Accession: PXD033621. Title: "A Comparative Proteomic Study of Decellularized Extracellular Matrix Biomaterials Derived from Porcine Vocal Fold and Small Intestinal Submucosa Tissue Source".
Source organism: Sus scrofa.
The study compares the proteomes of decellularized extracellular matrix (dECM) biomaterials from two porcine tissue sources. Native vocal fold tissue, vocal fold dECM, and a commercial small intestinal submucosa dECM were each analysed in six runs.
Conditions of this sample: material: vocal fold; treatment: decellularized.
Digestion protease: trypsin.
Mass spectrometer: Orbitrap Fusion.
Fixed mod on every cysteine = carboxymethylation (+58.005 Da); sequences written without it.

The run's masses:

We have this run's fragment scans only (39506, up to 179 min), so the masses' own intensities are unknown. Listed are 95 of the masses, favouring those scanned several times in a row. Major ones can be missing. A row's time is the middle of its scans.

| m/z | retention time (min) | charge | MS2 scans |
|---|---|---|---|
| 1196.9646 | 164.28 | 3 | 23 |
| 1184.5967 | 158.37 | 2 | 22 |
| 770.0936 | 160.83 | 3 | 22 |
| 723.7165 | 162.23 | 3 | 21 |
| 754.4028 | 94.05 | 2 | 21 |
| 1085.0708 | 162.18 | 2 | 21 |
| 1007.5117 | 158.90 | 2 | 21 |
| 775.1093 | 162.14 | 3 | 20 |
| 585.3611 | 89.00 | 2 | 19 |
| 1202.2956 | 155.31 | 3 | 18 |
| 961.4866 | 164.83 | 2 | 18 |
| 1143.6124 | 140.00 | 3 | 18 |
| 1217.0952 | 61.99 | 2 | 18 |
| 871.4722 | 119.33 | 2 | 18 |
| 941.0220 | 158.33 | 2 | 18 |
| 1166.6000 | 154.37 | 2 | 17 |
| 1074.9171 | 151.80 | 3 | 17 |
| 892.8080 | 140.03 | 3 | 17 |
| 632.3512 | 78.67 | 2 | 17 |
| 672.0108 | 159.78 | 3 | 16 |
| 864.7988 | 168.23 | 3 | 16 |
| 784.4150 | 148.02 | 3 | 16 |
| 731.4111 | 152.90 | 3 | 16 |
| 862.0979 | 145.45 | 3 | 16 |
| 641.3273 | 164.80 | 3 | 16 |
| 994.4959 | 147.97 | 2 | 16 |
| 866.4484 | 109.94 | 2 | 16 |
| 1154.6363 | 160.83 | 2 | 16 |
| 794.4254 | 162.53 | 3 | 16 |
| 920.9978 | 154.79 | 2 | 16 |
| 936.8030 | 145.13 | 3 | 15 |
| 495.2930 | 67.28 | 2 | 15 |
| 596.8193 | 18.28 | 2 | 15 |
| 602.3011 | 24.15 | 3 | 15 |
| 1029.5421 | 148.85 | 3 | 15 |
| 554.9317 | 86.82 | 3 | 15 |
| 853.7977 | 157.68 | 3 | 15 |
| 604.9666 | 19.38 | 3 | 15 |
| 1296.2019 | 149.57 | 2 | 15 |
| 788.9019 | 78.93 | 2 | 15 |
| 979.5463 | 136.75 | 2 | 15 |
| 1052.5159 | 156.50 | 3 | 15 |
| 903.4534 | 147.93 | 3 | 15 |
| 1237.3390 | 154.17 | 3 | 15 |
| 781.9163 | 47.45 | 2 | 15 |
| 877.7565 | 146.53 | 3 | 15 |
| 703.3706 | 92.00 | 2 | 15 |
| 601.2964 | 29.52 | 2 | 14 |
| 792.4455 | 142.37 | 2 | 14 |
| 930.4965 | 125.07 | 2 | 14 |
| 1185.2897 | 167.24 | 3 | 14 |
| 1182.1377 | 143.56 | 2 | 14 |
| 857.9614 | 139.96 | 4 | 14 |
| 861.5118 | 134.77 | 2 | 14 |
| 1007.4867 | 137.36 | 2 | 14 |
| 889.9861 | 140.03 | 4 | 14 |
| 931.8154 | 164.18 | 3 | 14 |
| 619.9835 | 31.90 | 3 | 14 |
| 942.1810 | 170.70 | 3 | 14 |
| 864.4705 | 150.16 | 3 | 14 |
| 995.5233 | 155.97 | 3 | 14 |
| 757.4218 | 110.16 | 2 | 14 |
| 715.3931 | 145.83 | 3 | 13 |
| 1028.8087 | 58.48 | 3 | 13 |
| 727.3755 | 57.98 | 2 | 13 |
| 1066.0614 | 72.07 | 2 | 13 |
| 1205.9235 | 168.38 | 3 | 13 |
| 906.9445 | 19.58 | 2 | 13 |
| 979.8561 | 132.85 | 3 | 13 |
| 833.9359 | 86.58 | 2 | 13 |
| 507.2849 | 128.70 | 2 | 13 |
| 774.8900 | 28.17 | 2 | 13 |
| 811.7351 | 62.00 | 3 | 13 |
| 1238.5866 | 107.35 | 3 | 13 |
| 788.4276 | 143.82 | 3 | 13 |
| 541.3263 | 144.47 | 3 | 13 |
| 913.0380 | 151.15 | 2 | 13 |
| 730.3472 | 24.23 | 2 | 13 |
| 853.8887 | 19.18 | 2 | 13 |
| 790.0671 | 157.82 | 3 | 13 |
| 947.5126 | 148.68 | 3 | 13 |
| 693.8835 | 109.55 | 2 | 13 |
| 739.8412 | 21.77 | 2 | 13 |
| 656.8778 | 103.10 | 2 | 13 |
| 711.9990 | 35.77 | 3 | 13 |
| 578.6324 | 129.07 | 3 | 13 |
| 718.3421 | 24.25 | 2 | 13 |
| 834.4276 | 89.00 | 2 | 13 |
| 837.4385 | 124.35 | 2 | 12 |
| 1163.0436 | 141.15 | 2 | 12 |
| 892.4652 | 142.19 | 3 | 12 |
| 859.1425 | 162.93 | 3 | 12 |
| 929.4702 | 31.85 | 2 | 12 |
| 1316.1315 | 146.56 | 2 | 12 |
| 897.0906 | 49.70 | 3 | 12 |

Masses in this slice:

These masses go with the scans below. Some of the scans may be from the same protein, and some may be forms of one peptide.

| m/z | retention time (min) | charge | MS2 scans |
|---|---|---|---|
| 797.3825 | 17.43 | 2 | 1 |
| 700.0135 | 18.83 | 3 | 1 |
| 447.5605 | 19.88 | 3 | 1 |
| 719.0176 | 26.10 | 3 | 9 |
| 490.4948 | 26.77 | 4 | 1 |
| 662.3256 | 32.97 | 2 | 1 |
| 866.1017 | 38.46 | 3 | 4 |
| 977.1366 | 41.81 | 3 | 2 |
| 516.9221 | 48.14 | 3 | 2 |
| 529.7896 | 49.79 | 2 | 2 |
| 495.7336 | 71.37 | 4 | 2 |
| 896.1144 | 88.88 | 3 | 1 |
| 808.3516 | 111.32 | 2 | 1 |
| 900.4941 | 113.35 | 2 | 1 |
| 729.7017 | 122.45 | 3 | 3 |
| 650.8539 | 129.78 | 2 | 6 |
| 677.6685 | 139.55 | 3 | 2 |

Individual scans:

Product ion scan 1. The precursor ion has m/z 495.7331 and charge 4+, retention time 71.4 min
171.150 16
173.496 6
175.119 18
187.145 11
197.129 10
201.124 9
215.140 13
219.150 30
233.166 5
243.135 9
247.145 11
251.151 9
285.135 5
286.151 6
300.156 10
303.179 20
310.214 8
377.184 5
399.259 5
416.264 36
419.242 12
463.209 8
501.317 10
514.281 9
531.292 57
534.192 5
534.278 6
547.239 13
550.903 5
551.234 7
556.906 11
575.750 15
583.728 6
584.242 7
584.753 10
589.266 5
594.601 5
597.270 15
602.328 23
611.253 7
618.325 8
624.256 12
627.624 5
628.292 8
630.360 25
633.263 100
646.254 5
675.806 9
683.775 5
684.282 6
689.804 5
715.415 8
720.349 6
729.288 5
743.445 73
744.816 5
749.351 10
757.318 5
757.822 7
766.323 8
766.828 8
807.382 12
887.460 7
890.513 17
Rank 1: no peptide assigned

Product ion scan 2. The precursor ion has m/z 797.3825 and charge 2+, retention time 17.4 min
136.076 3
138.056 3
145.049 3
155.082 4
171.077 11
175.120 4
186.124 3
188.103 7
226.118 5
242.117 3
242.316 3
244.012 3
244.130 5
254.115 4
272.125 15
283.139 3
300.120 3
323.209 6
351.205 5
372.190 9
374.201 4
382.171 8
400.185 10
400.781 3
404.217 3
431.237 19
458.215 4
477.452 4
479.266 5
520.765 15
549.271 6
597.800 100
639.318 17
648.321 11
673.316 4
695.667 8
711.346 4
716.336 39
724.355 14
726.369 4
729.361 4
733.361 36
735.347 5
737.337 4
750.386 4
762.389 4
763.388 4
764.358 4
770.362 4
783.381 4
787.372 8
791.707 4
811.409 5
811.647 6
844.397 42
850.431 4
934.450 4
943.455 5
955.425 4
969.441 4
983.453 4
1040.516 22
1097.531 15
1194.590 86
Rank 1: GAP(ox)GTPGPVGAP(ox)GDAGQR
Certainty: moderate
Protein: Collagen type V alpha 2 chain (COL5A2, A0A8D0XNT6), if the peptide is right
Ions assigned:
ion	m/z
PG internal	155.08
P(ox)G internal	171.08
y1	175.12
b3	242.12
P(ox)GT-H2O internal	254.12
P(ox)GT internal	272.13
PGPV internal	351.21
a5	372.19
b5-H2O	382.17
b5	400.19
y4	431.24
PGPVGA internal	479.27
y11²⁺	520.77
y12²⁺	549.27
y13²⁺	597.80
y14-H2O²⁺	639.32
y14²⁺	648.32
y7	716.34
y16-H2O²⁺	724.36
y16²⁺	733.36
b9	750.39
y8	787.37
y9	844.40
y10	943.46
y11	1040.52
y12	1097.53
y13	1194.59

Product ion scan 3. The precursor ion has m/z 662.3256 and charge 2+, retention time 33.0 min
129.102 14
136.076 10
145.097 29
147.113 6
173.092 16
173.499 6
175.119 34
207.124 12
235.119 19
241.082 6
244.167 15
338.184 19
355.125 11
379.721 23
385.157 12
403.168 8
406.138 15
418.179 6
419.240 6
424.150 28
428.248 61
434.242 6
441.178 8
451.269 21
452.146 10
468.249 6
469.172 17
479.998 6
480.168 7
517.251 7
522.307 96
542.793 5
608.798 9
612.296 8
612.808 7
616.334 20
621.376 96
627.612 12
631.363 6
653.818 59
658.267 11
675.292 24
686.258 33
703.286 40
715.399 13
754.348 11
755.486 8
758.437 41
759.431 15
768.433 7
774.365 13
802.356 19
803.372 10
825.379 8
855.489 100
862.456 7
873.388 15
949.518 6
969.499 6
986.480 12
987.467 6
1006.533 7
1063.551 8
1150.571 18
Rank 1: (pyro)-QENNPHVALYR
Certainty: very high
Protein: Hypoxia up-regulated protein 1 (HYOU1_tv1, K9IWD4)
Ions assigned:
ion	m/z
imm Y	136.08
y1	175.12
PH-CO internal	207.12
PH internal	235.12
b2	241.08
y2	338.18
b3	355.13
y6²⁺	379.72
y7²⁺	428.25
y3-NH3	434.24
a4	441.18
y3	451.27
b4-NH3	452.15
b4	469.17
y4	522.31
y5	621.38
parent-NH3²⁺	653.82
a6	675.29
b6-NH3	686.26
b6	703.29
y6	758.44
b7	802.36
y7	855.49
b8	873.39
b9	986.48
Likely interfering peptide: TASGGSFVASDVPK [z=2] - y1 147.11, b2 173.09, y2 244.17, y6 616.33, y7 715.40, y10 1006.53, y11 1063.55

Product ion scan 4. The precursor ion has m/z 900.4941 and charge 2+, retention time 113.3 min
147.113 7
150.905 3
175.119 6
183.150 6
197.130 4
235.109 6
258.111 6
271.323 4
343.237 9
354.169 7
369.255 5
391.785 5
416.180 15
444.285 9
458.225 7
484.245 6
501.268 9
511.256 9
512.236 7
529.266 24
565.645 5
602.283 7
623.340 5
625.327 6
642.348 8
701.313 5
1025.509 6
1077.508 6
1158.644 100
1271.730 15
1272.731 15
Rank 1: ASQELIPIEDFITPVK
Certainty: high
Protein: Large ribosomal subunit protein mL40 (MRPL40, A0A4X1UTT8)
Ions assigned:
ion	m/z
y1	147.11
PV internal	197.13
QE internal	258.11
y3	343.24
b4	416.18
y4	444.29
SQEL internal	458.23
a5	501.27
b5-H2O	511.26
b5-NH3	512.24
b5	529.27
PIEDF internal	602.28
b6-NH3	625.33
b6	642.35
y10	1158.64
y11	1271.73
y11 M+1	1272.73

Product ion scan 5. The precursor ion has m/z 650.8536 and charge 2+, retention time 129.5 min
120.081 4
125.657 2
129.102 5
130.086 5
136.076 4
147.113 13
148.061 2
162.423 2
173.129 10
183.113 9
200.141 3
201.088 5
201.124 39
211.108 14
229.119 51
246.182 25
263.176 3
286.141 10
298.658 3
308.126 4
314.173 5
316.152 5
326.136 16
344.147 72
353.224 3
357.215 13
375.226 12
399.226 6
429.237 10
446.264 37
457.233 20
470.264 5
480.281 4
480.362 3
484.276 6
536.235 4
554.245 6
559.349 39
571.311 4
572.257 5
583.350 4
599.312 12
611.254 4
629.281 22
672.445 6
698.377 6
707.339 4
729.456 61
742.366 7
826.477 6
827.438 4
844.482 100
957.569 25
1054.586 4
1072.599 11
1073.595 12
Rank 1: LDDIIERIGEK
Certainty: high
Protein: Spectrin beta, non-erythrocytic 5 (SPTBN5, A0A8W4FBX1)
Ions assigned:
ion	m/z
y1-H2O	129.10
y1-NH3	130.09
y1	147.11
a2	201.12
b2-H2O	211.11
b2	229.12
a3	316.15
b3-H2O	326.14
b3	344.15
y4-NH3	429.24
y4	446.26
b4	457.23
y7-H2O	826.48
y7	844.48
y8	957.57
y9-H2O	1054.59
y9	1072.60
y9 M+1	1073.60

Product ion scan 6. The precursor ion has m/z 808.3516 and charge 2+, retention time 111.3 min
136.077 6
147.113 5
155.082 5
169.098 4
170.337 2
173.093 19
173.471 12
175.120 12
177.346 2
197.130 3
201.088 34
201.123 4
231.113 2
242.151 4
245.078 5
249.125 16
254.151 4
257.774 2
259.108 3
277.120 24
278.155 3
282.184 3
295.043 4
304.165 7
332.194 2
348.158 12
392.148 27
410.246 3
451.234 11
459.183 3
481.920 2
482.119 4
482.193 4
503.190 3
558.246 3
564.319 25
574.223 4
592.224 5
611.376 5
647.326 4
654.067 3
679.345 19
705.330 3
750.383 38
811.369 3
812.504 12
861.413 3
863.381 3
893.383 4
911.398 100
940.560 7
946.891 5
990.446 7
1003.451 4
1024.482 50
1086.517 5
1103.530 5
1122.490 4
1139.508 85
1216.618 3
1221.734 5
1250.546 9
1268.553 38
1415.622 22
Rank 1: AEFEDLCADLFER
Certainty: very high
Protein: Hypoxia up-regulated protein 1 (HYOU1_tv1, K9IWD4)
Ions assigned:
ion	m/z
a2	173.09
y1	175.12
b2	201.09
ED internal	245.08
EF-CO internal	249.13
EF-H2O internal	259.11
EF internal	277.12
y2	304.17
b3	348.16
FED internal	392.15
y3	451.23
y4	564.32
b5-H2O	574.22
b5	592.22
y5	679.35
y6	750.38
y7-H2O	893.38
y7	911.40
y8	1024.48
y9-NH3	1122.49
y9	1139.51
y10-H2O	1250.55
y10	1268.55
y11	1415.62

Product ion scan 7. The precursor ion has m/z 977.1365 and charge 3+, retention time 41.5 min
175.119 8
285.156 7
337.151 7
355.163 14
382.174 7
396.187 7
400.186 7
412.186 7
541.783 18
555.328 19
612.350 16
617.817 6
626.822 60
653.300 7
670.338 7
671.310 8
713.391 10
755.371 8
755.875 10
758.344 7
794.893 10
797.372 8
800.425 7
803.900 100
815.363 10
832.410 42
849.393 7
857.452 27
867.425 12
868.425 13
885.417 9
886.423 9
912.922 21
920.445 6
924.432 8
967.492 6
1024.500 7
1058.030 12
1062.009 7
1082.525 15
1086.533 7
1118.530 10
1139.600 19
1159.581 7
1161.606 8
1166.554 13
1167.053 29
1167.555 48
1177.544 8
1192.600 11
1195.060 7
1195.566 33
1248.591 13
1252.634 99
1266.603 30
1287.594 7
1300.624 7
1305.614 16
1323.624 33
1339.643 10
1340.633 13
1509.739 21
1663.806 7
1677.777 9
Rank 1: GPTGSP(ox)GTSGPP(ox)GLAGPP(ox)GSP(ox)GPQGSTGPP(ox)GIR
Certainty: moderate
Protein: Collagen type V alpha 2 chain (COL5A2, A0A8D0XNT6), if the peptide is right
Ions assigned:
ion	m/z
y1	175.12
SGPP(ox) internal	355.16
b5-H2O	382.17
P(ox)GPQ internal	396.19
b5	400.19
y11²⁺	541.78
y5	555.33
y6	612.35
y13-H2O²⁺	617.82
y13²⁺	626.82
b8-H2O	653.30
y14²⁺	670.34
b8	671.31
y7	713.39
y16²⁺	755.37
y16²⁺ M+1	755.88
b9	758.34
y17-H2O²⁺	794.89
y8	800.43
y17²⁺	803.90
b10	815.36
y18²⁺	832.41
y9	857.45
y10-H2O	967.49
y23²⁺	1058.03
y24²⁺	1086.53
y12	1139.60
b14-H2O	1177.54
b14	1195.57
b15-H2O	1248.59
y13	1252.63
b15	1266.60
y29-NH3²⁺	1300.62
b16-H2O	1305.61
b16	1323.62
y16	1509.74
y18	1663.81
b20	1677.78

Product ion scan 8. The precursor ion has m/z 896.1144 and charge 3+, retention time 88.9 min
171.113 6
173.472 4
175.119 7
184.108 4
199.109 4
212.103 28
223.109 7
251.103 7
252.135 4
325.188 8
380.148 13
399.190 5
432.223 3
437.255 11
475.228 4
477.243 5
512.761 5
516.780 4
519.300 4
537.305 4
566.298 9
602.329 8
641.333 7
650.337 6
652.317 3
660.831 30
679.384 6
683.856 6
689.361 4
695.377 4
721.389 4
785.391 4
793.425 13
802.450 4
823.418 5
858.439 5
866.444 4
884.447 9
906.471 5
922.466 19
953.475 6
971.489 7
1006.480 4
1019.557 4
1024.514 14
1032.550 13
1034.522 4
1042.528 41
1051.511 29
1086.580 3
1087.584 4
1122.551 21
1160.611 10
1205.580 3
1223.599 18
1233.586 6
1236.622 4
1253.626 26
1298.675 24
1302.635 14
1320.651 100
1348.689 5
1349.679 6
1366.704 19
Rank 1: YPSPPVGSVSAPNLPTAEENLEYVR
Certainty: very high
Protein: Crk-like protein (CRKL, A0A8D0TEI8)
Ions assigned:
ion	m/z
PT-CO internal	171.11
y1	175.12
PN-CO internal	184.11
PT internal	199.11
PN internal	212.10
PNL internal	325.19
PTAE internal	399.19
y3	437.26
PPVGSV internal	537.31
y4	566.30
b6	641.33
y11-NH3²⁺	652.32
y11²⁺	660.83
y5	679.38
b8	785.39
y6	793.43
y15²⁺	858.44
b9-H2O	866.44
y7	922.47
b10-H2O	953.48
b10	971.49
b11-H2O	1024.51
b11	1042.53
y8	1051.51
y9	1122.55
y10-H2O	1205.58
y10	1223.60
b13	1253.63
y11-H2O	1302.64
y11	1320.65
b14-H2O	1348.69
b14-NH3	1349.68
b14	1366.70

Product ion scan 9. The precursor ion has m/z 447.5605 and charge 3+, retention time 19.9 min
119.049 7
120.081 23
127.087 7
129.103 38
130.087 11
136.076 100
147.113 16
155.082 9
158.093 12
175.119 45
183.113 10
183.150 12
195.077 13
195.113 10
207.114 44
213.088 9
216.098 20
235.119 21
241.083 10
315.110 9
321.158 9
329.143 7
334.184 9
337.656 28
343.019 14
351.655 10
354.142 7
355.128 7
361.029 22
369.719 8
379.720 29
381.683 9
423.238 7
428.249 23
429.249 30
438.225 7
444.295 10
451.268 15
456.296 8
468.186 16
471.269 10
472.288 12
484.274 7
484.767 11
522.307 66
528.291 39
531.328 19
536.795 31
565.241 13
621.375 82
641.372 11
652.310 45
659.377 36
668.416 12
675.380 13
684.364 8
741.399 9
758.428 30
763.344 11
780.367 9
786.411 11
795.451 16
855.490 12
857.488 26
Relative to scan 3, this peptide measures about 17.02 Da heavier. The peaks in common include scan 3's y1, y3, y4, y5, y6, y6²⁺, y7 and y7²⁺.
Rank 1: QENNPHVALYR
Certainty: very high
Protein: Hypoxia up-regulated protein 1 (HYOU1_tv1, K9IWD4)
Ions assigned:
ion	m/z
imm Y	136.08
y1-NH3	158.09
y1	175.12
b2-NH3	241.08
y2-NH3	321.16
b6-H2O²⁺	351.66
b3-H2O	354.14
b3-NH3	355.13
y6²⁺	379.72
y7²⁺	428.25
y3	451.27
b4-H2O	468.19
y4	522.31
b5-H2O	565.24
y5	621.38
y6-NH3	741.40
y6	758.43
y7	855.49

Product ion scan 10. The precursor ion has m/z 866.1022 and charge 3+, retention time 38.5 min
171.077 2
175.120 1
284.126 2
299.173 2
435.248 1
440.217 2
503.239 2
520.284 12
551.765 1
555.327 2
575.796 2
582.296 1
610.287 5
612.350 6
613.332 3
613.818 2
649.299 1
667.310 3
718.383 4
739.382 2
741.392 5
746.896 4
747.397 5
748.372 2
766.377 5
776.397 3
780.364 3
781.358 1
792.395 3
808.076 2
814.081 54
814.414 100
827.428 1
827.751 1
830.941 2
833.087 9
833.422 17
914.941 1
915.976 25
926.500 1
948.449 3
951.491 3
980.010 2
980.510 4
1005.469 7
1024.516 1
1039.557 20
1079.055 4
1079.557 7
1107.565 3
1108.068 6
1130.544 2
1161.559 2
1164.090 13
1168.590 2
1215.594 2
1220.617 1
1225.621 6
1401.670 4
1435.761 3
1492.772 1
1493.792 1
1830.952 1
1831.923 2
Rank 1: VGP(ox)P(ox)GPTGAP(ox)GPAGPLGEP(ox)GKEGPP(ox)GLR
Certainty: moderate
Protein: Collagen type V alpha 2 chain (COL5A2, A0A8D0XNT6), if the peptide is right
Ions assigned:
ion	m/z
y1	175.12
GP(ox)P(ox) internal	284.13
P(ox)GK internal	299.17
y8²⁺	435.25
b5	440.22
y10²⁺	520.28
y5	555.33
y11-H2O²⁺	575.80
y6	612.35
y14²⁺	718.38
y7	741.39
y15²⁺	746.90
y15²⁺ M+1	747.40
b9-H2O	748.37
b9	766.38
y25³⁺	776.40
y26³⁺	814.08
y26³⁺ M+1	814.41
y17²⁺	830.94
y27³⁺	833.09
y27³⁺ M+1	833.42
y19²⁺	915.98
y20²⁺	951.49
y21²⁺	980.01
y21²⁺ M+1	980.51
y10	1039.56
y23²⁺	1079.06
y23²⁺ M+1	1079.56
y24²⁺	1107.57
y24²⁺ M+1	1108.07
b14	1161.56
y25²⁺	1164.09
y26²⁺	1220.62
y12	1225.62
y14	1435.76
y15	1492.77
y19	1830.95

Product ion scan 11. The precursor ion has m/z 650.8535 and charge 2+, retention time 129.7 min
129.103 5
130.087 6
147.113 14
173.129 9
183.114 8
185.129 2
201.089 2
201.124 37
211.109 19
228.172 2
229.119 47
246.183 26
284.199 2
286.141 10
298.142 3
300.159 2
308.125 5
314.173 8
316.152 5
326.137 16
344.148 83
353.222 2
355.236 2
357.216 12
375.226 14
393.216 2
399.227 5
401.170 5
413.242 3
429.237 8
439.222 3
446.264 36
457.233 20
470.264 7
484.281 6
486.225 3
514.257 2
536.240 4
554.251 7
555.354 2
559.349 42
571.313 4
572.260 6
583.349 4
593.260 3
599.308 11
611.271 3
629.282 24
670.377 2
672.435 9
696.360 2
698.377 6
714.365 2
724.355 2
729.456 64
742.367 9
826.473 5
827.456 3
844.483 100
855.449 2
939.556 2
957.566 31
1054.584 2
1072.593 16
Same precursor as scan 5 and at about the same time. Shared peaks include that scan's b2, b3, b4, y1, y4, y7, y8 and y9.
Rank 1: LDDIIERIGEK
Certainty: high
Protein: Spectrin beta, non-erythrocytic 5 (SPTBN5, A0A8W4FBX1)
Ions assigned:
ion	m/z
y1-H2O	129.10
y1-NH3	130.09
y1	147.11
a2	201.12
b2-H2O	211.11
b2	229.12
IGE internal	300.16
a3	316.15
b3-H2O	326.14
b3	344.15
y4-NH3	429.24
b4-H2O	439.22
y4	446.26
b4	457.23
y6-NH3	714.37
y7-H2O	826.47
y7-NH3	827.46
y7	844.48
b7	855.45
y8-H2O	939.56
y8	957.57
y9-H2O	1054.58
y9	1072.59

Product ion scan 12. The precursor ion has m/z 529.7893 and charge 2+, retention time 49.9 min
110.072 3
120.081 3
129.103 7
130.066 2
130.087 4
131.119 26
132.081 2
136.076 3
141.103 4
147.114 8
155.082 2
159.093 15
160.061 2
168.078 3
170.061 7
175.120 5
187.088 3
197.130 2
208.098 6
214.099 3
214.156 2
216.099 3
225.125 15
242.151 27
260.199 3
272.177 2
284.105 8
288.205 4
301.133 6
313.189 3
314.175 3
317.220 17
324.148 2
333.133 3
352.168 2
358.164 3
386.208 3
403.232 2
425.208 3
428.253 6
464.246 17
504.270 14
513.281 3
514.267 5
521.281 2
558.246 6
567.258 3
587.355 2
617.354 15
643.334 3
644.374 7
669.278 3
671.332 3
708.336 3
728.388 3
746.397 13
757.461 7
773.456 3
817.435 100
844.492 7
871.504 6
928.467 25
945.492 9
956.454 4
Rank 1: LQAEASQRR
Certainty: very high
Protein: Spectrin beta, non-erythrocytic 5 (SPTBN5, A0A8W4FBX1)
Ions assigned:
ion	m/z
y1	175.12
a2	214.16
SQ internal	216.10
b2-NH3	225.13
b2	242.15
b3	313.19
b4-NH3	425.21
y8-H2O²⁺	464.25
parent-NH3²⁺	521.28
y5	617.35
y6-H2O	728.39
y6	746.40
y7	817.44
y8-NH3	928.47
y8	945.49
Likely interfering peptide: WNLLQQQK [z=2] - y1 147.11, b2 301.13, y3 403.23, y5 644.37, y6 757.46, y7 871.50

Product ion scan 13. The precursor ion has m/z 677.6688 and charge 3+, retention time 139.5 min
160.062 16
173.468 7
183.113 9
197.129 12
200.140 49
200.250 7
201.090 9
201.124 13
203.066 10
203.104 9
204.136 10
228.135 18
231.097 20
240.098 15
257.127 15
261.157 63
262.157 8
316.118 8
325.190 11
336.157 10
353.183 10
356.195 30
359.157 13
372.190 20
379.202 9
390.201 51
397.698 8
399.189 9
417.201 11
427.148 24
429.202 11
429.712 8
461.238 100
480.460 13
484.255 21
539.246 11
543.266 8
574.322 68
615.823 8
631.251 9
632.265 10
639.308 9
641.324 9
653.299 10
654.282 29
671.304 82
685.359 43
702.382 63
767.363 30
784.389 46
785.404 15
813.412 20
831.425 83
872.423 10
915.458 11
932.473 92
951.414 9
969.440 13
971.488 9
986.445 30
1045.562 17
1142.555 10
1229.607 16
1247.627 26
Rank 1: no peptide assigned

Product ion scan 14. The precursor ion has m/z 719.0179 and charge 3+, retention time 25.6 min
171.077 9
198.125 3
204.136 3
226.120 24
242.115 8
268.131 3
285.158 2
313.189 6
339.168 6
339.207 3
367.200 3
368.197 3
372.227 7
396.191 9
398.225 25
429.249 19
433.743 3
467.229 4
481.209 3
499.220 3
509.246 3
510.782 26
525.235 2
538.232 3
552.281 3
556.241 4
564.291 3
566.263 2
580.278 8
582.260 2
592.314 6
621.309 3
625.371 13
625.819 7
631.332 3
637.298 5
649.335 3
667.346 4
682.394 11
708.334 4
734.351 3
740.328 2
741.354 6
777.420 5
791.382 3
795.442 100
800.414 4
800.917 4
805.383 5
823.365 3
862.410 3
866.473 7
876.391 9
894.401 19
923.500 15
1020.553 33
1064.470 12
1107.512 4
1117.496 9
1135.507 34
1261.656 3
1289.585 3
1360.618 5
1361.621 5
Rank 1: no reliable match

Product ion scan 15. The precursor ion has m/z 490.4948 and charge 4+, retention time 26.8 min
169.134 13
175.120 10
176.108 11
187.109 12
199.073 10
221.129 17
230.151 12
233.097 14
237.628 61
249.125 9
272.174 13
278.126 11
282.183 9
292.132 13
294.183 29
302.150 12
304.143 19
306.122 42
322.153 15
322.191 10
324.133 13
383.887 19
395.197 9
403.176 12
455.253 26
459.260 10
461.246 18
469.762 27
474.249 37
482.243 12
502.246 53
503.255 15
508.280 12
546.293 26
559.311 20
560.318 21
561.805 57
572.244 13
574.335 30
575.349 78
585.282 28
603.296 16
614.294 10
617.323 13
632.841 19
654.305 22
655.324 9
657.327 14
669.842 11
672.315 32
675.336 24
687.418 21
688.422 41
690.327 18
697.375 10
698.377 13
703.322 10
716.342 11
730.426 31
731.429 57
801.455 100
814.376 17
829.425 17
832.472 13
Rank 1: EGHPVTSEPSHPEPAIFK
Certainty: high
Protein: Sulfurtransferase (TST, A0A8D1UET6)
Ions assigned:
ion	m/z
PAI internal	282.18
y2	294.18
b6-H2O²⁺	302.15
PSH-H2O internal	304.14
b3-H2O	306.12
PSH internal	322.15
b3	324.13
PEPA internal	395.20
b4-H2O	403.18
y8-NH3²⁺	461.25
y8²⁺	469.76
b5-H2O	502.25
PEPAI internal	508.28
y10²⁺	561.81
b6-H2O	603.30
y11-H2O²⁺	617.32
y12²⁺	669.84
b7-H2O	690.33
y7	801.46

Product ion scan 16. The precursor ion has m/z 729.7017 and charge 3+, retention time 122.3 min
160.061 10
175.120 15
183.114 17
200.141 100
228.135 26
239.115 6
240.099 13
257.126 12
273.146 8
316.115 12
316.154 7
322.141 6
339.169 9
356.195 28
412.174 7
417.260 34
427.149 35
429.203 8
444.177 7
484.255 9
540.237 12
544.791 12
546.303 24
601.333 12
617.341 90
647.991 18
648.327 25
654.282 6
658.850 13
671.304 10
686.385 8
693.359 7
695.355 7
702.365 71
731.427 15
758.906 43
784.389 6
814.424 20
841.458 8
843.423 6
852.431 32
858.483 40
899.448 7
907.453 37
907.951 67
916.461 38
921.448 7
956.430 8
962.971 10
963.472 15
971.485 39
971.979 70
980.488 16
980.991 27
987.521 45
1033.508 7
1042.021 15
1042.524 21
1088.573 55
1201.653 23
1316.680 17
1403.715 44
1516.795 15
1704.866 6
Rank 1: VQQLEDAMGRLQ(deam)AEASQRR
Certainty: very low
Protein: Spectrin beta, non-erythrocytic 5 (SPTBN5, A0A8W4FBX1), if the peptide is right
Ions assigned:
ion	m/z
y1	175.12
a2	200.14
b2	228.14
QQ internal	257.13
EDA internal	316.12
b3-NH3	339.17
b3	356.20
LEDA internal	429.20
y4	546.30
y5	617.34
y12-H2O²⁺	693.36
y12²⁺	702.37
b7	784.39
y16-H2O²⁺	907.45
y16-NH3²⁺	907.95
y16²⁺	916.46
y17-H2O²⁺	971.49
y17-NH3²⁺	971.98
y17²⁺	980.49
y17²⁺ M+1	980.99
y9-NH3	1042.52
y12	1403.72

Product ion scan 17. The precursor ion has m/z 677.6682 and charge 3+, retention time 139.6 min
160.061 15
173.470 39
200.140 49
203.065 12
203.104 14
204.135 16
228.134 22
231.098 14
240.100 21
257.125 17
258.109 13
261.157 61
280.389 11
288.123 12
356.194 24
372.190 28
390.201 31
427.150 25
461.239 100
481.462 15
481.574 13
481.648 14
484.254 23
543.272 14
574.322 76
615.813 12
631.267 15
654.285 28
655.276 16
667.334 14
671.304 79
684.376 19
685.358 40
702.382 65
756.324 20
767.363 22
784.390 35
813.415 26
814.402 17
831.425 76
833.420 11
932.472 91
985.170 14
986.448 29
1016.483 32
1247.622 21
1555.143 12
Rank 1: none found

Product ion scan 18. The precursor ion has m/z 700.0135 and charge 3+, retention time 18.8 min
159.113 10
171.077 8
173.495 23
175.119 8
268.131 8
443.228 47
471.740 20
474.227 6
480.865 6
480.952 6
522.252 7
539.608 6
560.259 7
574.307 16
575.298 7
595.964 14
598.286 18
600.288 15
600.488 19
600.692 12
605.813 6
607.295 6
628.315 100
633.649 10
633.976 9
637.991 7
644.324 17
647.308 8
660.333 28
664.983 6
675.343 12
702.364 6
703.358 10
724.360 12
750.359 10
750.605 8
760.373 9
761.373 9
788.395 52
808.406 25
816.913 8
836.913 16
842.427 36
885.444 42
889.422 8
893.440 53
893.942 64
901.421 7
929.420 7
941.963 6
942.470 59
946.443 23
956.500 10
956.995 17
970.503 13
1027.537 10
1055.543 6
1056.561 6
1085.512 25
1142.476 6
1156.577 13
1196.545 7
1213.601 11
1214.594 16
Rank 1: GEP(ox)GPHGIQGPIGPP(ox)GEEGKR
Certainty: moderate
Protein: Collagen type V alpha 2 chain (COL5A2, A0A8D0XNT6), if the peptide is right
Ions assigned:
ion	m/z
y1	175.12
P(ox)GP internal	268.13
y8²⁺	443.23
y9²⁺	471.74
b11²⁺	522.25
P(ox)GPHGI internal	575.30
b13²⁺	607.30
b14-NH3²⁺	647.31
y13-H2O²⁺	660.33
y6	675.34
b15-H2O²⁺	703.36
b8	761.37
y7	788.40
y8	885.44
b9	889.42
b10-NH3	929.42
y9	942.47
b10	946.44
y19²⁺	956.50
y19²⁺ M+1	957.00
y10	1055.54
b12	1156.58
b13	1213.60
b13 M+1	1214.59

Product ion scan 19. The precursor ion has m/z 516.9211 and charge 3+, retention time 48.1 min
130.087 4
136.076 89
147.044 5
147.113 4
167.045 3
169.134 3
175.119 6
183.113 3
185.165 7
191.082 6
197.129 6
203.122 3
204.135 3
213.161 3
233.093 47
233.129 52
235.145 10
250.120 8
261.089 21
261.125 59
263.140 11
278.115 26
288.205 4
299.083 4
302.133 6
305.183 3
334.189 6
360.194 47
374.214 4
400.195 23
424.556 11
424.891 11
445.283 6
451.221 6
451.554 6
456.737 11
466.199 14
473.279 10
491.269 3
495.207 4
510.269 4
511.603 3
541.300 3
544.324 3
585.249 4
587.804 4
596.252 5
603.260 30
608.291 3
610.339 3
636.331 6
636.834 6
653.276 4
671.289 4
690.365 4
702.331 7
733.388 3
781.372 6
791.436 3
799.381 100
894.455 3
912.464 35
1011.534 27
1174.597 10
Rank 1: YNPYVLPVHCTGK
Certainty: very high
Protein: Sodium/potassium-transporting ATPase subunit beta-1 (ATP1B1, P05027)
Ions assigned:
ion	m/z
y1-NH3	130.09
imm Y	136.08
y1	147.11
PV-CO internal	169.13
VL-CO internal	185.17
PV internal	197.13
y2	204.14
VL internal	213.16
PY-CO internal	233.13
YV-CO internal	235.15
a2	250.12
b2-NH3	261.09
PY internal	261.13
YV internal	263.14
b2	278.12
HC internal	299.08
y5²⁺	302.13
y3	305.18
PVH internal	334.19
PYV internal	360.19
y7²⁺	400.20
y11³⁺	424.56
y11³⁺ M+1	424.89
y8²⁺	456.74
y4	466.20
PYVL internal	473.28
PVHC internal	495.21
y5-H2O	585.25
y10²⁺	587.80
PVHCT internal	596.25
y5	603.26
y11²⁺	636.33
y11²⁺ M+1	636.83
PVHCTG internal	653.28
y6	702.33
y7-H2O	781.37
y7	799.38
y8-H2O	894.46
y8	912.46
y9	1011.53
y10	1174.60

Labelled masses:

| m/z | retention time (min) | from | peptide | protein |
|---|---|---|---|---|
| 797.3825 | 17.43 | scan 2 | GAP(ox)GTPGPVGAP(ox)GDAGQR (uncertain) | COL5A2, if the peptide is right |
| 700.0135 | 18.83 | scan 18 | GEP(ox)GPHGIQGPIGPP(ox)GEEGKR (uncertain) | COL5A2, if the peptide is right |
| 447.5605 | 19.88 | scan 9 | QENNPHVALYR | Hypoxia up-regulated protein 1 (K9IWD4) |
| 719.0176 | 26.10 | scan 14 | not assigned | - |
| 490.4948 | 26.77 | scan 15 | EGHPVTSEPSHPEPAIFK | TST |
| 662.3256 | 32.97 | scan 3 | (pyro)-QENNPHVALYR | Hypoxia up-regulated protein 1 (K9IWD4) |
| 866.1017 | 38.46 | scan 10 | VGP(ox)P(ox)GPTGAP(ox)GPAGPLGEP(ox)GKEGPP(ox)GLR (uncertain) | COL5A2, if the peptide is right |
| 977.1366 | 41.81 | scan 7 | GPTGSP(ox)GTSGPP(ox)GLAGPP(ox)GSP(ox)GPQGSTGPP(ox)GIR (uncertain) | COL5A2, if the peptide is right |
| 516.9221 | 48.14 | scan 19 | YNPYVLPVHCTGK | ATP1B1 |
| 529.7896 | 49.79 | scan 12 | LQAEASQRR | SPTBN5 |
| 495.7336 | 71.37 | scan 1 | not assigned | - |
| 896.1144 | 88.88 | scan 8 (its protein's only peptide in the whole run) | YPSPPVGSVSAPNLPTAEENLEYVR | CRKL (rests on one peptide) |
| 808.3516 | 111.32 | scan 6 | AEFEDLCADLFER | Hypoxia up-regulated protein 1 (K9IWD4) |
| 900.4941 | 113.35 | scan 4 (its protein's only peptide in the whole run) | ASQELIPIEDFITPVK | MRPL40 (rests on one peptide) |
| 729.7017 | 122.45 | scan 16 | VQQLEDAMGRLQ(deam)AEASQRR (only a guess) | SPTBN5, if the peptide is right |
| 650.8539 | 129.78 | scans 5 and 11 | LDDIIERIGEK | SPTBN5 |
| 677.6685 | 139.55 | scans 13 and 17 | not assigned | - |

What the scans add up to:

- Scans 3, 6 and 9: 2 peptides of Hypoxia up-regulated protein 1 (HYOU1_tv1, K9IWD4). These scans cover residues 107-117 and 346-358 of its 998 residues.
- Scans 5, 11 and 12: 2 peptides of Spectrin beta, non-erythrocytic 5 (SPTBN5, A0A8W4FBX1). These scans cover residues 2562-2572 and 3170-3178 of its 3703 residues. Scan 16 may belong here too.